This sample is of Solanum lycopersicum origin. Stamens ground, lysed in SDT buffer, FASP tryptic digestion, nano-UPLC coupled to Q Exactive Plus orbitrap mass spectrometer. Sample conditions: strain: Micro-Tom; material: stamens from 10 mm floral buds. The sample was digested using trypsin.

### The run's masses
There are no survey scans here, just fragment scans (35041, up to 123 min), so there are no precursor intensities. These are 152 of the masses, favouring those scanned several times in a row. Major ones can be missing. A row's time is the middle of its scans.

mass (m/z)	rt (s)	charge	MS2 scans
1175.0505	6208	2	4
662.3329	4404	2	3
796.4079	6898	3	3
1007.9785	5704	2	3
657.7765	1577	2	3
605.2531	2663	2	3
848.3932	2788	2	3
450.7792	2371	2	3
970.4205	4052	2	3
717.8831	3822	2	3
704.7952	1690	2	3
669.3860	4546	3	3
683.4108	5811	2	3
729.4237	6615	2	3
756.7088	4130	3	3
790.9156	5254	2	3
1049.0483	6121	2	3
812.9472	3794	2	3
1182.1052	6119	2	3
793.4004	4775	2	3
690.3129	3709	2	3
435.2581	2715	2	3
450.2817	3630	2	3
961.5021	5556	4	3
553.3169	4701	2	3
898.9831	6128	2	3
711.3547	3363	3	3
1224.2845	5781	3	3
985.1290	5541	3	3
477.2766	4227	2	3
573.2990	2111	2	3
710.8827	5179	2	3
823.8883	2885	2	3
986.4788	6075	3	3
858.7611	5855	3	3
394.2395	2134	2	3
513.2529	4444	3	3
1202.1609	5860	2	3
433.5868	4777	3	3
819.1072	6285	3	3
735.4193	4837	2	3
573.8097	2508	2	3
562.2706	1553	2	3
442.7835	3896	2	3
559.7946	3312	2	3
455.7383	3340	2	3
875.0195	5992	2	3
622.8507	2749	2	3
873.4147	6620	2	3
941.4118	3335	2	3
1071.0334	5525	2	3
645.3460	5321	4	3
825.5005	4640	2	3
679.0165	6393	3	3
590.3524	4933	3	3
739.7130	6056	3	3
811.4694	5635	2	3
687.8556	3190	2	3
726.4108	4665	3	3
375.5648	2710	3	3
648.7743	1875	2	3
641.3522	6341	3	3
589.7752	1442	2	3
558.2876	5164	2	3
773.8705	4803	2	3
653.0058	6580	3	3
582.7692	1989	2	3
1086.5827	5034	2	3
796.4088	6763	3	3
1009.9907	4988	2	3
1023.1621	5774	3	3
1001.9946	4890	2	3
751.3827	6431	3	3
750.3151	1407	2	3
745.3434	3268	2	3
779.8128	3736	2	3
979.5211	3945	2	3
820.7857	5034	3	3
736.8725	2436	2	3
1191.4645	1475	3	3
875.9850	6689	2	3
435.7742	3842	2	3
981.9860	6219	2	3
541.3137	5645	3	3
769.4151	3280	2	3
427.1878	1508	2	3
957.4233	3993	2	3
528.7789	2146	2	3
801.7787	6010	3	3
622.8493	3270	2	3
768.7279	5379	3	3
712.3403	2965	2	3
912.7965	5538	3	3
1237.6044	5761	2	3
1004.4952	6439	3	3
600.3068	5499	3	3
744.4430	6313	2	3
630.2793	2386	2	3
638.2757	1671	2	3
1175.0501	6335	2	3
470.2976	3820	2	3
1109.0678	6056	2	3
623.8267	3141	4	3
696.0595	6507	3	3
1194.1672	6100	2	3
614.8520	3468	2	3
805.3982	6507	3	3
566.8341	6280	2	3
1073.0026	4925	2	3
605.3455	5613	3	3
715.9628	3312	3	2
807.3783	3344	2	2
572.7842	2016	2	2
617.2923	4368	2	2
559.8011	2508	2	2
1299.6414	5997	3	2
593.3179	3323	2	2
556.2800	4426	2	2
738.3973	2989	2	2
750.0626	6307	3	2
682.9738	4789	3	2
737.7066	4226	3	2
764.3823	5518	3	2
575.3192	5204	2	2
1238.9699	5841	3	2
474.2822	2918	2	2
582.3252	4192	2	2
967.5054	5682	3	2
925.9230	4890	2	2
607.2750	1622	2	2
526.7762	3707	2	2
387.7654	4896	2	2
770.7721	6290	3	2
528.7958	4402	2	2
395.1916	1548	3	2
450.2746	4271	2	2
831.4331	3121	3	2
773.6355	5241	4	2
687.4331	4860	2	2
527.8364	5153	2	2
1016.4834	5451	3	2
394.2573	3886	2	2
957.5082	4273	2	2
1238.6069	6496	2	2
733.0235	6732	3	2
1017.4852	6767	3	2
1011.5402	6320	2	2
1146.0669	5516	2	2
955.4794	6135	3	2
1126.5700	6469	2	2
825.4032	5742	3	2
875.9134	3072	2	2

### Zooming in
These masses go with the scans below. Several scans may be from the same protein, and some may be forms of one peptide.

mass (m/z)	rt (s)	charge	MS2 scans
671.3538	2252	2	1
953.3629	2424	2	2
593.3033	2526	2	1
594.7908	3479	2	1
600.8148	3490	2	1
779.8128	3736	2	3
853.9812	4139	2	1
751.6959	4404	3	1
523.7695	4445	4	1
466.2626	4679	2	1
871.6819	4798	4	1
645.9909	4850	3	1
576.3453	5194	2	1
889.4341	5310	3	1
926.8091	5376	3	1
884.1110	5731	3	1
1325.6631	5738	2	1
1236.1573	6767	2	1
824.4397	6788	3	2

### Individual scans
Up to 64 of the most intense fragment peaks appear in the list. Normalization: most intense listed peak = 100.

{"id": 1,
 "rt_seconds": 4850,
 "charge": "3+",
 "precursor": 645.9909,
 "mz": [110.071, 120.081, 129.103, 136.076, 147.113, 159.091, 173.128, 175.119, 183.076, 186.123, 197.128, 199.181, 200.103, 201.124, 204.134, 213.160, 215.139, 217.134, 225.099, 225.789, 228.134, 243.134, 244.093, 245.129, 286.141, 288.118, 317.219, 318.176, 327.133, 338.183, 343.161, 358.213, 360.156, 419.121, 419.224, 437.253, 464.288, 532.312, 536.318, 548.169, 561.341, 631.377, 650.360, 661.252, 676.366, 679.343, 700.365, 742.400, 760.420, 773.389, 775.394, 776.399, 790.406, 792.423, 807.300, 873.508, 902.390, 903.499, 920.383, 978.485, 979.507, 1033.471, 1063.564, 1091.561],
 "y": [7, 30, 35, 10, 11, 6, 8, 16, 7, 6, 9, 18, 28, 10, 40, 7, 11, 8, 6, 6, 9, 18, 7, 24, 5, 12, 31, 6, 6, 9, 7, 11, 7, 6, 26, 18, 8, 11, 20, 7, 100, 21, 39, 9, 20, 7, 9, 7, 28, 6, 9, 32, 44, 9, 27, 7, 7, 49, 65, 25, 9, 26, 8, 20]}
Ions assigned:
ion	m/z
F immonium	120.081
y1-H2O	129.103
y1	147.113
y2-H2O	186.123
y2	204.134
internal EL-CO	215.139
internal PF-CO	217.134
internal LN	228.134
internal EL	243.134
internal PF	245.129
y3	317.219
internal NDP	327.133
internal LND	343.161
internal PFL	358.213
internal DPF	360.156
internal EC[Carbamidomethyl]E	419.121
y4	464.288
internal EC[Carbamidomethyl]EE	548.169
y5	561.341
y6	676.366
y7-NH3	773.389
y7	790.406
b6	807.300
y8	903.499
b7	920.383
b8	1033.471
Possible peptides:
1. MKEC[Carbamidomethyl]EELILNDPFLGK (99%)

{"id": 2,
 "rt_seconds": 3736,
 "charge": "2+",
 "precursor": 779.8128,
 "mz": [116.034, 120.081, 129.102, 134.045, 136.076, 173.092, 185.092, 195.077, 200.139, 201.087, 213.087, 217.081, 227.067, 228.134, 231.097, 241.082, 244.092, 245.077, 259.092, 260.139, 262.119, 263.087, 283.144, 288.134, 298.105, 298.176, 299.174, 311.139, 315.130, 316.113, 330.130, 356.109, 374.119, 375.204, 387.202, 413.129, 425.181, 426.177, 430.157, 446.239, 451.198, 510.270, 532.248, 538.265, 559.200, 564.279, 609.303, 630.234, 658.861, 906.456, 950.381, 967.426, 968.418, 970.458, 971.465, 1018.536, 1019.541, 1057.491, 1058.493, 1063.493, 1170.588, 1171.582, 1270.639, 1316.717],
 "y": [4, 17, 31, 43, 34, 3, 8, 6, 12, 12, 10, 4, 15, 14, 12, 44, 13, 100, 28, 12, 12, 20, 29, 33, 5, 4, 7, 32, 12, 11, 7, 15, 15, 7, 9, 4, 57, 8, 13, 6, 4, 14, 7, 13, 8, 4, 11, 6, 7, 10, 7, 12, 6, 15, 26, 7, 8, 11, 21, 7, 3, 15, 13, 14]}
Ions assigned:
ion	m/z
y1-H2O	116.034
F immonium	120.081
y1	134.045
Y immonium	136.076
internal EA-CO	173.092
internal NI-CO	200.139
internal EA	201.087
internal NI	228.134
internal EE-CO	231.097
internal EE-H2O	241.082
internal NE	244.092
y2-H2O	245.077
internal EE	259.092
internal FN	262.119
y2	263.087
a2	283.144
b2	311.139
internal NEA	315.130
internal EAE	330.130
y3-H2O	374.119
internal FNI	375.204
b3	425.181
internal ADNE	430.157
internal FNIA	446.239
a4	510.270
b4	538.265
b5	609.303
b8-NH3	950.381
Possible peptides:
1. YFNIADNEAEEED (95%)

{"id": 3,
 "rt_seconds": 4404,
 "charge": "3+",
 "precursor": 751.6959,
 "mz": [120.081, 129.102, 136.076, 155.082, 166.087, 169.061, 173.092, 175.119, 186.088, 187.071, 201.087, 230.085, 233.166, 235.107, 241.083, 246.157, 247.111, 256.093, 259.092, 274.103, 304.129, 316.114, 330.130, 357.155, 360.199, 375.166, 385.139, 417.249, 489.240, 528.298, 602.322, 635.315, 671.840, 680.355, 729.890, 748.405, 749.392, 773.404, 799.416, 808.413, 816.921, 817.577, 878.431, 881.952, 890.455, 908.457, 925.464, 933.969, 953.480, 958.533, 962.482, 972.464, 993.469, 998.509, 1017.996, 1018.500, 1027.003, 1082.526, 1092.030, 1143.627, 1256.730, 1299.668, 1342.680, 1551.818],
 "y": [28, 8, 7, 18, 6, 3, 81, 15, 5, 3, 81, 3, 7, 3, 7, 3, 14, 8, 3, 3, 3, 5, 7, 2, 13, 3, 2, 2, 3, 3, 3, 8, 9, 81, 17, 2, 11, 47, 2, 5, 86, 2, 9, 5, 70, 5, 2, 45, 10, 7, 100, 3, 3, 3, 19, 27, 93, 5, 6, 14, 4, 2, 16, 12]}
Ions assigned:
ion	m/z
F immonium	120.081
internal EG-H2O	169.061
a2	173.092
y1	175.119
internal NA	186.088
internal EG	187.071
b2	201.087
internal SF	235.107
internal EE-H2O	241.083
y2	246.157
internal EGS-H2O	256.093
internal EE	259.092
internal EGS	274.103
internal EEG	316.114
b3	330.130
y3	360.199
y4	489.240
y5	602.322
y11-NH3(2+)	671.840
y11(2+)	680.355
y12(2+)	729.890
y6	749.392
y13(2+)	773.404
y14-NH3(2+)	808.413
y14(2+)	816.921
y7	878.431
y15(2+)	890.455
y16-NH3(2+)	925.464
y16(2+)	933.969
y17-H2O(2+)	953.480
y17(2+)	962.482
y8	993.469
y18-H2O(2+)	1017.996
y18-NH3(2+)	1018.500
y18(2+)	1027.003
y19-H2O(2+)	1082.526
y11-NH3	1342.680
Possible peptides:
1. AEEGSFSSVPLRDEFLENAR (99%)

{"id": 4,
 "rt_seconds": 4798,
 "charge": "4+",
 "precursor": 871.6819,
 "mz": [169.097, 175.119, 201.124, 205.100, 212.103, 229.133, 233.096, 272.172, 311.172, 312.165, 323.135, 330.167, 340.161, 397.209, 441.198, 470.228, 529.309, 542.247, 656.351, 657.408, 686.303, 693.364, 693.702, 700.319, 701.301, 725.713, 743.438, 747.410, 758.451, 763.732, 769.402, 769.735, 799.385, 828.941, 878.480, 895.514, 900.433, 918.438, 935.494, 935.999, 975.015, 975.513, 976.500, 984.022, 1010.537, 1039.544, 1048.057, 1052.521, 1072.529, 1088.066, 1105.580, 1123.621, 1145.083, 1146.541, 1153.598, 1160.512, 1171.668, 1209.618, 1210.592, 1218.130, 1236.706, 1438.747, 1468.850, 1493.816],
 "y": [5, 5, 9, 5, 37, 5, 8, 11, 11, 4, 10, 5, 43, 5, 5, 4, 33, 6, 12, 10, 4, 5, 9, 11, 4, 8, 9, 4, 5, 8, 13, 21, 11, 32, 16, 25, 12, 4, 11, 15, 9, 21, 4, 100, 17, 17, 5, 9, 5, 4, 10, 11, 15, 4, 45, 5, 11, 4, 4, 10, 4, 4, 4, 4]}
Ions assigned:
ion	m/z
y1	175.119
a2	201.124
internal TM-CO	205.100
internal PN	212.103
internal TM	233.096
internal PNV	311.172
b3	330.167
internal PNQ	340.161
b4-H2O	441.198
y5	529.309
b5-H2O	542.247
y17(3+)	656.351
y6	657.408
b7-H2O	700.319
y13(2+)	747.410
y7	758.451
y20(3+)	769.402
y20(3+) isotope	769.735
b8-H2O	799.385
y14(2+)	828.941
y15(2+)	878.480
y8	895.514
b9-H2O	900.433
b9	918.438
y16(2+)	935.494
y16(2+) isotope	935.999
y17-H2O(2+)	975.015
y17-NH3(2+)	975.513
y17(2+)	984.022
y9	1010.537
y18-NH3(2+)	1039.544
y18(2+)	1048.057
y10	1123.621
y20-NH3(2+)	1145.083
y20(2+)	1153.598
b11-H2O	1160.512
y21-NH3(2+)	1209.618
y21(2+)	1218.130
y11	1236.706
y13	1493.816
Possible peptides:
1. IDTETGTVTMEPNQPNVYEQLIDHTKPLSGR (99%)

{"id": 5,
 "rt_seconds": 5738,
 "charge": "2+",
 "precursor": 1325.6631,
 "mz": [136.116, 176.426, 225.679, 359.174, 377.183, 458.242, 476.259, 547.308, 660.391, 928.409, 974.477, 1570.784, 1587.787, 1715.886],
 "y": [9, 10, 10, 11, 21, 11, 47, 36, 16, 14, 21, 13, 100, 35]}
Ions assigned:
ion	m/z
b4-H2O	359.174
b4	377.183
b5-H2O	458.242
y5	547.308
y6	660.391
y14-NH3	1570.784
y14	1587.787
y15	1715.886
Possible peptides:
1. GATFVIDC[Carbamidomethyl]AKPVEDNIMEIASLEK (90%)

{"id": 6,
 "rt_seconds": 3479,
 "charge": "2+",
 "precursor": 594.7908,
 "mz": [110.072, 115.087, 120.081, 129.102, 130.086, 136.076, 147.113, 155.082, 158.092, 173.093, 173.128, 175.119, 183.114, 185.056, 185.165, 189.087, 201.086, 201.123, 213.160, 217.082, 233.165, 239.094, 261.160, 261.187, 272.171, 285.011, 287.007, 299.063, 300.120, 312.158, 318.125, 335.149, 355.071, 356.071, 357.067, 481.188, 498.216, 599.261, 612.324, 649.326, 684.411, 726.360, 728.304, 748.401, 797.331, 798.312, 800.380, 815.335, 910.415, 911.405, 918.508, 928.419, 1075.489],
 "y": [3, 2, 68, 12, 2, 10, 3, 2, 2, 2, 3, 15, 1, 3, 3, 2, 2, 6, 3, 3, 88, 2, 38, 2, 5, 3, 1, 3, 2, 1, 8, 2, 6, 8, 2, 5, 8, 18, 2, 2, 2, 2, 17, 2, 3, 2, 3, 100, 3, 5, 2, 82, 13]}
Ions assigned:
ion	m/z
F immonium	120.081
Y immonium	136.076
y1-NH3	158.092
internal IS-CO	173.128
y1	175.119
internal IS-H2O	183.114
internal SE-CO	189.087
internal IS	201.123
internal SE	217.082
a2	233.165
b2	261.160
y2-NH3	318.125
y2	335.149
y3-NH3	481.188
y3	498.216
y4	599.261
y5	728.304
y6-H2O	797.331
y6-NH3	798.312
y6	815.335
y7-H2O	910.415
y7	928.419
y8	1075.489
Possible peptides:
1. LFISETYC[Carbamidomethyl]R (99%)

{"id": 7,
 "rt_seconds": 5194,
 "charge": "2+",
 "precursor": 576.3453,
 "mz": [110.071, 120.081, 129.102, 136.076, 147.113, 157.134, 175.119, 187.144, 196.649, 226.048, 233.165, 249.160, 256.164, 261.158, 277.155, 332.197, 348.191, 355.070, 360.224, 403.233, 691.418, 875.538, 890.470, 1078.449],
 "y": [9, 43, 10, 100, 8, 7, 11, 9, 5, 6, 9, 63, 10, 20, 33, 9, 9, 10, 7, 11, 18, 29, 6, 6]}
Ions assigned:
ion	m/z
F immonium	120.081
y1-H2O	129.102
Y immonium	136.076
y1	147.113
a2	249.160
internal AIA	256.164
y2	261.158
b2	277.155
internal IAF	332.197
b3	348.191
y3	360.224
internal AIAF	403.233
y6	691.418
y8	875.538
Possible peptides:
1. YLAIAFIVNK (99%)

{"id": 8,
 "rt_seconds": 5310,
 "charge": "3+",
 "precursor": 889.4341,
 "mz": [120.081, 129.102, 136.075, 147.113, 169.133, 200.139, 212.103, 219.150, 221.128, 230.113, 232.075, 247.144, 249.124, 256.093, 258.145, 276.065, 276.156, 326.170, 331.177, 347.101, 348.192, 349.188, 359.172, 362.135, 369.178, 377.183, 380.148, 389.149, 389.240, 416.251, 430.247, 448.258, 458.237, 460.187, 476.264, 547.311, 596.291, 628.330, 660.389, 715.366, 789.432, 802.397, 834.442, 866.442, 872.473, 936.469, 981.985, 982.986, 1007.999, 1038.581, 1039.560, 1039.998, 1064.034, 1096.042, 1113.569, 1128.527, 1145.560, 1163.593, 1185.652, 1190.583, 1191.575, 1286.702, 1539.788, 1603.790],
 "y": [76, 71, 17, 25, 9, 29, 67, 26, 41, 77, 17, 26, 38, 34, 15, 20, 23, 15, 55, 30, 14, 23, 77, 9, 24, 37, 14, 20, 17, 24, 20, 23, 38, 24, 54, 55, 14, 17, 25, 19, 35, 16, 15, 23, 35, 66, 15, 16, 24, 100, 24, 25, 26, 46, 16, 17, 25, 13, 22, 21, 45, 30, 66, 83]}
Compared with scan 5, this peptide measures about 15.97 Da heavier. The peaks in common include scan 5's b4, y5 and y6. Moved by the same mass: scan 5's y14 to 1603.790.
Ions assigned:
ion	m/z
F immonium	120.081
y1-H2O	129.102
y1	147.113
internal AK	200.139
b3-H2O	212.103
internal FV-CO	219.150
internal TF-CO	221.128
b3	230.113
internal C[Carbamidomethyl]A	232.075
internal FV	247.144
internal TF	249.124
y2-H2O	258.145
internal DC[Carbamidomethyl]	276.065
y2	276.156
internal PVE	326.170
internal DC[Carbamidomethyl]A	347.101
internal TFV	348.192
a4	349.188
b4-H2O	359.172
b4	377.183
internal IDC[Carbamidomethyl]	389.149
y3	389.240
b5-H2O	458.237
internal IDC[Carbamidomethyl]A	460.187
y4	476.264
y5	547.311
y6	660.389
y7	789.432
y14(2+)	802.397
y15-CH4SO(2+)	834.442
y15(2+)	866.442
y8-CH4SO	872.473
y8	936.469
y17(2+)	981.985
b20(2+)	1096.042
y20-CH4SO(2+)	1113.569
y20(2+)	1145.560
y10	1163.593
y14-CH4SO	1539.788
y14	1603.790
Possible peptides:
1. GATFVIDC[Carbamidomethyl]AKPVEDNIM[Oxidation]EIASLEK (90%)
Further peaks fit a co-eluting peptide: YSEITFPILSPDPATK, charge 2, m/z 889.96; its peaks: b3 380.148, y4 416.251, y6 628.330, y7 715.366, y10 1038.581, y11 1185.652, y12 1286.702

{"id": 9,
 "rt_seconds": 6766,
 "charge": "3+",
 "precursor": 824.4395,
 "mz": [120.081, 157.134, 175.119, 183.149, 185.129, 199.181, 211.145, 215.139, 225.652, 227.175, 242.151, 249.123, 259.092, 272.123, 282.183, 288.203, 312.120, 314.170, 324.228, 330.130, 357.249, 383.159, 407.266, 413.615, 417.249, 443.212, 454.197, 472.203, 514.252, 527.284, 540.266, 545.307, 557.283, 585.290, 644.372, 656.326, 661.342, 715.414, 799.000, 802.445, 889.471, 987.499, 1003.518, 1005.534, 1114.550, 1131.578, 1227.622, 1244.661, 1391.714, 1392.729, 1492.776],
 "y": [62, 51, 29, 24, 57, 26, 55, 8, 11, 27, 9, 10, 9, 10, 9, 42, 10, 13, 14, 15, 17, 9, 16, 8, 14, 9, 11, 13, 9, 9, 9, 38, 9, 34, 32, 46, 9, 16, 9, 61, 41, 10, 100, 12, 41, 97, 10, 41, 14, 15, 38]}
Ions assigned:
ion	m/z
F immonium	120.081
a2	157.134
y1	175.119
internal PL-CO	183.149
b2	185.129
internal LI-CO	199.181
internal PL	211.145
internal IT	215.139
internal LI	227.175
internal LQ	242.151
internal TF	249.123
internal EE	259.092
internal EAA	272.123
internal APL	282.183
y2	288.203
internal EEA-H2O	312.120
b3	314.170
internal PLI	324.228
internal EEA	330.130
y3	417.249
b4	443.212
b5	514.252
y4	545.307
y10-H2O(2+)	557.283
b6	585.290
y5	644.372
b7	656.326
y6	715.414
y7	802.445
y8	889.471
y9	1003.518
y10-NH3	1114.550
y10	1131.578
y11-NH3	1227.622
y11	1244.661
y12	1391.714
y12 isotope	1392.729
y13	1492.776
Possible peptides:
1. ALEEAAAPLITFLQNSSAVQELR (99%)

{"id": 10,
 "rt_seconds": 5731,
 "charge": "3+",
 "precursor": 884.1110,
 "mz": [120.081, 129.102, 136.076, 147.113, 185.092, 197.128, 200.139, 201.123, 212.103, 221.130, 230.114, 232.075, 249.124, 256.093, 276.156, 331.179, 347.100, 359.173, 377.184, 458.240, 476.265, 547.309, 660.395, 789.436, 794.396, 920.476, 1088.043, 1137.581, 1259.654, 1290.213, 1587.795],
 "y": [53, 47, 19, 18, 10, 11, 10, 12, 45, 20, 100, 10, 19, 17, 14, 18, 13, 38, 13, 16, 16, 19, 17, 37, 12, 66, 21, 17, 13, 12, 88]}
Same neutral mass as scan 5, at another charge and at about the same time. Recurring here: that scan's b4, y5, y6 and y14.
Ions assigned:
ion	m/z
F immonium	120.081
y1-H2O	129.102
y1	147.113
internal PV	197.128
internal AK	200.139
internal SL	201.123
b3-H2O	212.103
internal TF-CO	221.130
b3	230.114
internal C[Carbamidomethyl]A	232.075
internal TF	249.124
y2	276.156
internal DC[Carbamidomethyl]A	347.100
b4-H2O	359.173
b4	377.184
b5-H2O	458.240
y5	547.309
y6	660.395
y7	789.436
y14(2+)	794.396
y8	920.476
y20(2+)	1137.581
b12	1259.654
y14	1587.795
Possible peptides:
1. GATFVIDC[Carbamidomethyl]AKPVEDNIMEIASLEK (90%)

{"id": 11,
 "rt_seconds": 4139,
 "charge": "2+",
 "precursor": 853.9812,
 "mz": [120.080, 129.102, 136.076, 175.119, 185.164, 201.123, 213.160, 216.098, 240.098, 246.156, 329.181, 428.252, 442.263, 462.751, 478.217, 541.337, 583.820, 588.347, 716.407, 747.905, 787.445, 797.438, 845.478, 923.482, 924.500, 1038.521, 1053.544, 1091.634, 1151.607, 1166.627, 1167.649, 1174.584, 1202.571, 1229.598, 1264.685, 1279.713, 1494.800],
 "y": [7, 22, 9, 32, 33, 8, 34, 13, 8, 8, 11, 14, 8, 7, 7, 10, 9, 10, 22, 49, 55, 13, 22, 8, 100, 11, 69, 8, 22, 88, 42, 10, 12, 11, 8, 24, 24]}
Ions assigned:
ion	m/z
y1	175.119
a2	185.164
b2	213.160
internal SQ	216.098
y2	246.156
internal SQL	329.181
b4	428.252
internal SQLL	442.263
y8(2+)	462.751
b5	541.337
y10(2+)	583.820
y5	588.347
y6	716.407
y13(2+)	747.905
y7	787.445
y14(2+)	797.438
precursor-NH3(2+)	845.478
y8	924.500
y9	1053.544
y10	1166.627
y11	1279.713
y13	1494.800
Possible peptides:
1. LVSQLLEHAQTQLAR (99%)

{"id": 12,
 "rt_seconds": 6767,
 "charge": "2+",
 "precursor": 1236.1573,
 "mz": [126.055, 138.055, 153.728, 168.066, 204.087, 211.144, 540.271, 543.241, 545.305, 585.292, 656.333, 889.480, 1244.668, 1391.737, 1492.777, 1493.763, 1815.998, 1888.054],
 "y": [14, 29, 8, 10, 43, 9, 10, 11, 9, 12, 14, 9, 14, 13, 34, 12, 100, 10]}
The same neutral mass as scan 9, in a different charge state and at about the same time. Recurring here: that scan's b6, b7, y4, y8, y11, y12 and y13.
Ions assigned:
ion	m/z
internal PL	211.144
y4	545.305
b6	585.292
b7	656.333
y8	889.480
y11	1244.668
y12	1391.737
y13	1492.777
y16	1815.998
Possible peptides:
1. ALEEAAAPLITFLQNSSAVQELR (90%)

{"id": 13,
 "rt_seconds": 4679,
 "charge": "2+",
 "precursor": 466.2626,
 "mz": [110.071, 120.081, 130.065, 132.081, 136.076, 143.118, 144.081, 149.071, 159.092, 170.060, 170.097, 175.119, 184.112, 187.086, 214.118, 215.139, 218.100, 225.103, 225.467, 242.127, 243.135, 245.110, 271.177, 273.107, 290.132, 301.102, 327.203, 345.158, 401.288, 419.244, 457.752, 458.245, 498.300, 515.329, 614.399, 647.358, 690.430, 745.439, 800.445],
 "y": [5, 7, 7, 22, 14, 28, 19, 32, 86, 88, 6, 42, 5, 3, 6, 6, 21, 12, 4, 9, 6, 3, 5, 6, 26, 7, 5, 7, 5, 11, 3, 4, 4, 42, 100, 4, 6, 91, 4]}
Ions assigned:
ion	m/z
W immonium	159.092
y1	175.119
internal VN	214.118
y2-NH3	271.177
a2	290.132
internal VNL	327.203
internal MVN	345.158
y3	401.288
precursor-NH3(2+)	457.752
internal MVNL	458.245
y4-NH3	498.300
y4	515.329
y5	614.399
y6	745.439
Possible peptides:
1. WMVNLIR (99%)

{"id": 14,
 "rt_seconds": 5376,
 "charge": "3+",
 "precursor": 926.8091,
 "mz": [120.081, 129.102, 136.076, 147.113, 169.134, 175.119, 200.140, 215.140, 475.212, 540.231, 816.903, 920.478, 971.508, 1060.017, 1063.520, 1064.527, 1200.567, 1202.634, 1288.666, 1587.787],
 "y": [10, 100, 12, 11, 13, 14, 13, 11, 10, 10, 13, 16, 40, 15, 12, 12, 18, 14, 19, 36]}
Compared with scan 10, the neutral mass is about 128.09 Da heavier. Shared peaks include scan 10's y1, y8 and y14.
Ions assigned:
ion	m/z
b3-H2O(2+)	120.081
y1-H2O	129.102
y1	147.113
y8	920.478
b19(2+)	1060.017
b10	1063.520
b10 isotope	1064.527
b12	1288.666
y14	1587.787
Possible peptides:
1. KGATFVIDC[Carbamidomethyl]AKPVEDNIMEIASLEK (90%)

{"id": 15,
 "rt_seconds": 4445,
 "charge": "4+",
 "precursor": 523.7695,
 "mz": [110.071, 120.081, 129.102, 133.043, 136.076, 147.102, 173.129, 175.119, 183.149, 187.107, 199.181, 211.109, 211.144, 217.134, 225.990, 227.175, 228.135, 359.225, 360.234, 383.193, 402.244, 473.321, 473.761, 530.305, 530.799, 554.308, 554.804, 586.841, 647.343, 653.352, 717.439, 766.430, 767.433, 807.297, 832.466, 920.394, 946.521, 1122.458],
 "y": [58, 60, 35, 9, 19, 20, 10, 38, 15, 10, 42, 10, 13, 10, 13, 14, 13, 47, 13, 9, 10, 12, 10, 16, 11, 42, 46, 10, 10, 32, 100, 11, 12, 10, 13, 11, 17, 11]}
Compared with scan 1, this peptide measures about 156.10 Da heavier. The peaks in common include that scan's b6 and b7. Shifted by that mass: scan 1's y2 to 360.234 (y3 here), y3 to 473.321 (y4 here), y5 to 717.439 (y6 here), y6 to 832.466 (y7 here), y7 to 946.521 (y8 here).
Ions assigned:
ion	m/z
F immonium	120.081
C(cam) immonium	133.043
y1	175.119
internal LI-CO	199.181
internal LI	227.175
internal LN	228.135
y6(2+)	359.225
y3	360.234
y4	473.321
y8(2+)	473.761
y9(2+)	530.305
y10(2+)	586.841
y6	717.439
b6	807.297
y7	832.466
b7	920.394
y8	946.521
Possible peptides:
1. MKEC[Carbamidomethyl]EELILNDPFLGKR (99%)

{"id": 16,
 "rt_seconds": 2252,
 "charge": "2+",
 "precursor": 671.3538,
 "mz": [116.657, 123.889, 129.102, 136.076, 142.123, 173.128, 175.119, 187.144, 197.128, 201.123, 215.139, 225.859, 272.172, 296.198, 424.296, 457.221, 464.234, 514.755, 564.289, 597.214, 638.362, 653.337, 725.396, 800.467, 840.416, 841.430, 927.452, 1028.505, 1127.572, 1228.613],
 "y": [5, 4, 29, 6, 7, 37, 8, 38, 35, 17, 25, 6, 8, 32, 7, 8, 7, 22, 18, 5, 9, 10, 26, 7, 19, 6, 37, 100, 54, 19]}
Ions assigned:
ion	m/z
internal TV-CO	173.128
y1	175.119
a2	187.144
b2-H2O	197.128
internal TV	201.123
b2	215.139
b3-H2O	296.198
y8(2+)	464.234
y9(2+)	514.755
y10(2+)	564.289
y5	638.362
y6	725.396
y7	840.416
y8	927.452
y9	1028.505
y10	1127.572
y11	1228.613
Possible peptides:
1. ITVTSDSTFSKR (99%)

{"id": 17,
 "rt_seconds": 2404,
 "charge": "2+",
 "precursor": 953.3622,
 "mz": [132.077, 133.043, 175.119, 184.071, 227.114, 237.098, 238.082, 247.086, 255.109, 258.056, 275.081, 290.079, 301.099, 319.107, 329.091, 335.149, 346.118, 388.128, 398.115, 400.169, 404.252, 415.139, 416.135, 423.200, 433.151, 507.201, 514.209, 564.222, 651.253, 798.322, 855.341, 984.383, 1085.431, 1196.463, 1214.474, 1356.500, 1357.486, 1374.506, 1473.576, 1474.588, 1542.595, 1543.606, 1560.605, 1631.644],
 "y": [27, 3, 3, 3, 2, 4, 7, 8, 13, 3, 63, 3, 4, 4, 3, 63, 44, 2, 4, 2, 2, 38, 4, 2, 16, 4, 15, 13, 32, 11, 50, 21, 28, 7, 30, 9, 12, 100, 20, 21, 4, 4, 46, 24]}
Ions assigned:
ion	m/z
C(cam) immonium	133.043
y1	175.119
a2	247.086
b2-NH3	258.056
b2	275.081
internal C[Carbamidomethyl]E	290.079
internal C[Carbamidomethyl]AS-H2O	301.099
internal C[Carbamidomethyl]AS	319.107
b3-NH3	329.091
y2	335.149
b3	346.118
b4-H2O	415.139
b4	433.151
y4	507.201
b5-H2O	514.209
y5	564.222
y6	651.253
y7	798.322
y8	855.341
y9	984.383
y10	1085.431
y11-H2O	1196.463
y11	1214.474
y12-H2O	1356.500
y12-NH3	1357.486
y12	1374.506
y13	1473.576
y13 isotope	1474.588
y14-H2O	1542.595
y14-H2O isotope	1543.606
y14	1560.605
y15	1631.644
Possible peptides:
1. NC[Carbamidomethyl]ASVC[Carbamidomethyl]ETEGFSGGDC[Carbamidomethyl]R (99%)

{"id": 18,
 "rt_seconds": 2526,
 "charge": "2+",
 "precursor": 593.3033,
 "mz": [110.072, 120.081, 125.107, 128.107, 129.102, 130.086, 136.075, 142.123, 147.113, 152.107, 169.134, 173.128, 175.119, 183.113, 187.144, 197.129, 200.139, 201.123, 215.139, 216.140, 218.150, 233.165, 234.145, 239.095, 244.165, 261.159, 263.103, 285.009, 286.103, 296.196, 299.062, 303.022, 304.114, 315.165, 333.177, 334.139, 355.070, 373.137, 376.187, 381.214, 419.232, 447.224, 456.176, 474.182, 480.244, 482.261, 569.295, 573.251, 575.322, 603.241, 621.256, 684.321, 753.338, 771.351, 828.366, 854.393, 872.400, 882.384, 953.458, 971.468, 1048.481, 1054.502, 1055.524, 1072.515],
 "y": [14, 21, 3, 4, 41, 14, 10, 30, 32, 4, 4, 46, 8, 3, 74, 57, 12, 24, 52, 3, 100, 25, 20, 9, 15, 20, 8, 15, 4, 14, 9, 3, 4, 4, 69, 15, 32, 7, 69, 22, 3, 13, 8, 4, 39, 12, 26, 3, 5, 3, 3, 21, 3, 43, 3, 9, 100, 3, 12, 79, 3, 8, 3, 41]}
Against scan 16, this peptide measures about 156.10 Da lighter. Shared peaks include that scan's b2. Shifted by that mass: scan 16's y5 to 482.261 (y4 here), y6 to 569.295 (y5 here), y7 to 684.321 (y6 here), y8 to 771.351 (y7 here), y9 to 872.400 (y8 here).
Ions assigned:
ion	m/z
F immonium	120.081
y1-H2O	129.102
y1-NH3	130.086
y1	147.113
internal TV-CO	173.128
internal TV-H2O	183.113
a2	187.144
b2-H2O	197.129
internal TV	201.123
b2	215.139
y2	234.145
internal TSD-H2O	286.103
b3-H2O	296.196
internal TSD	304.114
y3	381.214
y4	482.261
y5	569.295
y6	684.321
y7-H2O	753.338
y7	771.351
y8-H2O	854.393
y8	872.400
y9-H2O	953.458
y9	971.468
y10-H2O	1054.502
y10	1072.515
Possible peptides:
1. ITVTSDSTFSK (99%)

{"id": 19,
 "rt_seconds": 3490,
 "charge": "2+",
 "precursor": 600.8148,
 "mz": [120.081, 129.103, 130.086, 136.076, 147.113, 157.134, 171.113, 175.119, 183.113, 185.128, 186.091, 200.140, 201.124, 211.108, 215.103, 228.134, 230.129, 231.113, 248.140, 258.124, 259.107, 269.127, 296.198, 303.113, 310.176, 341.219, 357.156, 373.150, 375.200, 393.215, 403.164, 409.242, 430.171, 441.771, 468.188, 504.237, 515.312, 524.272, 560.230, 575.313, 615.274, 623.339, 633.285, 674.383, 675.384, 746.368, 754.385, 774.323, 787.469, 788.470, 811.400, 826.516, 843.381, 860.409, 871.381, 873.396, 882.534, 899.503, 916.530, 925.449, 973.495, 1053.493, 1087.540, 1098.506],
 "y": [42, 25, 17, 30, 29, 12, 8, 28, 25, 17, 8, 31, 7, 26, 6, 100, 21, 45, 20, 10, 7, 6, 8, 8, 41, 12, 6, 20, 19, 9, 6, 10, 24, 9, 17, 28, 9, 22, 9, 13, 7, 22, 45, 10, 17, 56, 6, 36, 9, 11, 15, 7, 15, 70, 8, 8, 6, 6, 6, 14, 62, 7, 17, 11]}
Ions assigned:
ion	m/z
y1	175.119
a2	200.140
b2-NH3	211.108
b2	228.134
b3	341.219
y3	375.200
y4	504.237
y5-H2O	615.274
y5	633.285
y6	746.368
y7-NH3	843.381
y7	860.409
y8	973.495
y9	1087.540
Possible peptides:
1. LNLNLEEAER (99%)

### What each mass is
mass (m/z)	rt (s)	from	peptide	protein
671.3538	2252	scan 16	ITVTSDSTFSKR	Large ribosomal subunit protein eL22 (A0A3Q7ENP1)
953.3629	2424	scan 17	NC[Carbamidomethyl]ASVC[Carbamidomethyl]ETEGFSGGDC[Carbamidomethyl]R	TGAS118
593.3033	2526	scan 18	ITVTSDSTFSK	Large ribosomal subunit protein eL22 (A0A3Q7ENP1)
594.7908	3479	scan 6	LFISETYC[Carbamidomethyl]R	Eukaryotic translation initiation factor 3 subunit E (A0A3Q7IKR1)
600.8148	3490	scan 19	LNLNLEEAER	Eukaryotic translation initiation factor 3 subunit E (A0A3Q7IKR1)
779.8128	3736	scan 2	YFNIADNEAEEED	Large ribosomal subunit protein eL22 (A0A3Q7ENP1)
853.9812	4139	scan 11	LVSQLLEHAQTQLAR	Eukaryotic translation initiation factor 3 subunit E (A0A3Q7IKR1)
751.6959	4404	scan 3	AEEGSFSSVPLRDEFLENAR	Eukaryotic translation initiation factor 3 subunit E (A0A3Q7IKR1)
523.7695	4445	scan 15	MKEC[Carbamidomethyl]EELILNDPFLGKR	Eukaryotic translation initiation factor 3 subunit E (A0A3Q7IKR1)
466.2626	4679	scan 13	WMVNLIR	Eukaryotic translation initiation factor 3 subunit E (A0A3Q7IKR1)
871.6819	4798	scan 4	IDTETGTVTMEPNQPNVYEQLIDHTKPLSGR	Eukaryotic translation initiation factor 3 subunit E (A0A3Q7IKR1)
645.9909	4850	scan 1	MKEC[Carbamidomethyl]EELILNDPFLGK	Eukaryotic translation initiation factor 3 subunit E (A0A3Q7IKR1)
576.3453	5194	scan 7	YLAIAFIVNK	Eukaryotic translation initiation factor 3 subunit E (A0A3Q7IKR1)
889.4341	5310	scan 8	GATFVIDC[Carbamidomethyl]AKPVEDNIM[Oxidation]EIASLEK	Large ribosomal subunit protein eL22 (A0A3Q7ENP1)
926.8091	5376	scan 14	KGATFVIDC[Carbamidomethyl]AKPVEDNIMEIASLEK	Large ribosomal subunit protein eL22 (A0A3Q7ENP1)
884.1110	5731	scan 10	GATFVIDC[Carbamidomethyl]AKPVEDNIMEIASLEK	Large ribosomal subunit protein eL22 (A0A3Q7ENP1)
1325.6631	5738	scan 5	GATFVIDC[Carbamidomethyl]AKPVEDNIMEIASLEK	Large ribosomal subunit protein eL22 (A0A3Q7ENP1)
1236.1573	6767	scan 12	ALEEAAAPLITFLQNSSAVQELR	Eukaryotic translation initiation factor 3 subunit E (A0A3Q7IKR1)
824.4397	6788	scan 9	ALEEAAAPLITFLQNSSAVQELR	Eukaryotic translation initiation factor 3 subunit E (A0A3Q7IKR1)

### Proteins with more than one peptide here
- Scans 1, 3, 4, 6, 7, 9, 11, 12, 13, 15 and 19: 10 peptides of Eukaryotic translation initiation factor 3 subunit E (LOC101265974, A0A3Q7IKR1). These scans cover residues 85-107, 254-263, 307-352, 366-382, 390-420 and 424-438 of its 438 residues.
- Scans 2, 5, 8, 10, 14, 16 and 18: 5 peptides of Large ribosomal subunit protein eL22 (LOC101258008, A0A3Q7ENP1). These scans cover residues 15-39, 67-78 and 113-125 of its 125 residues.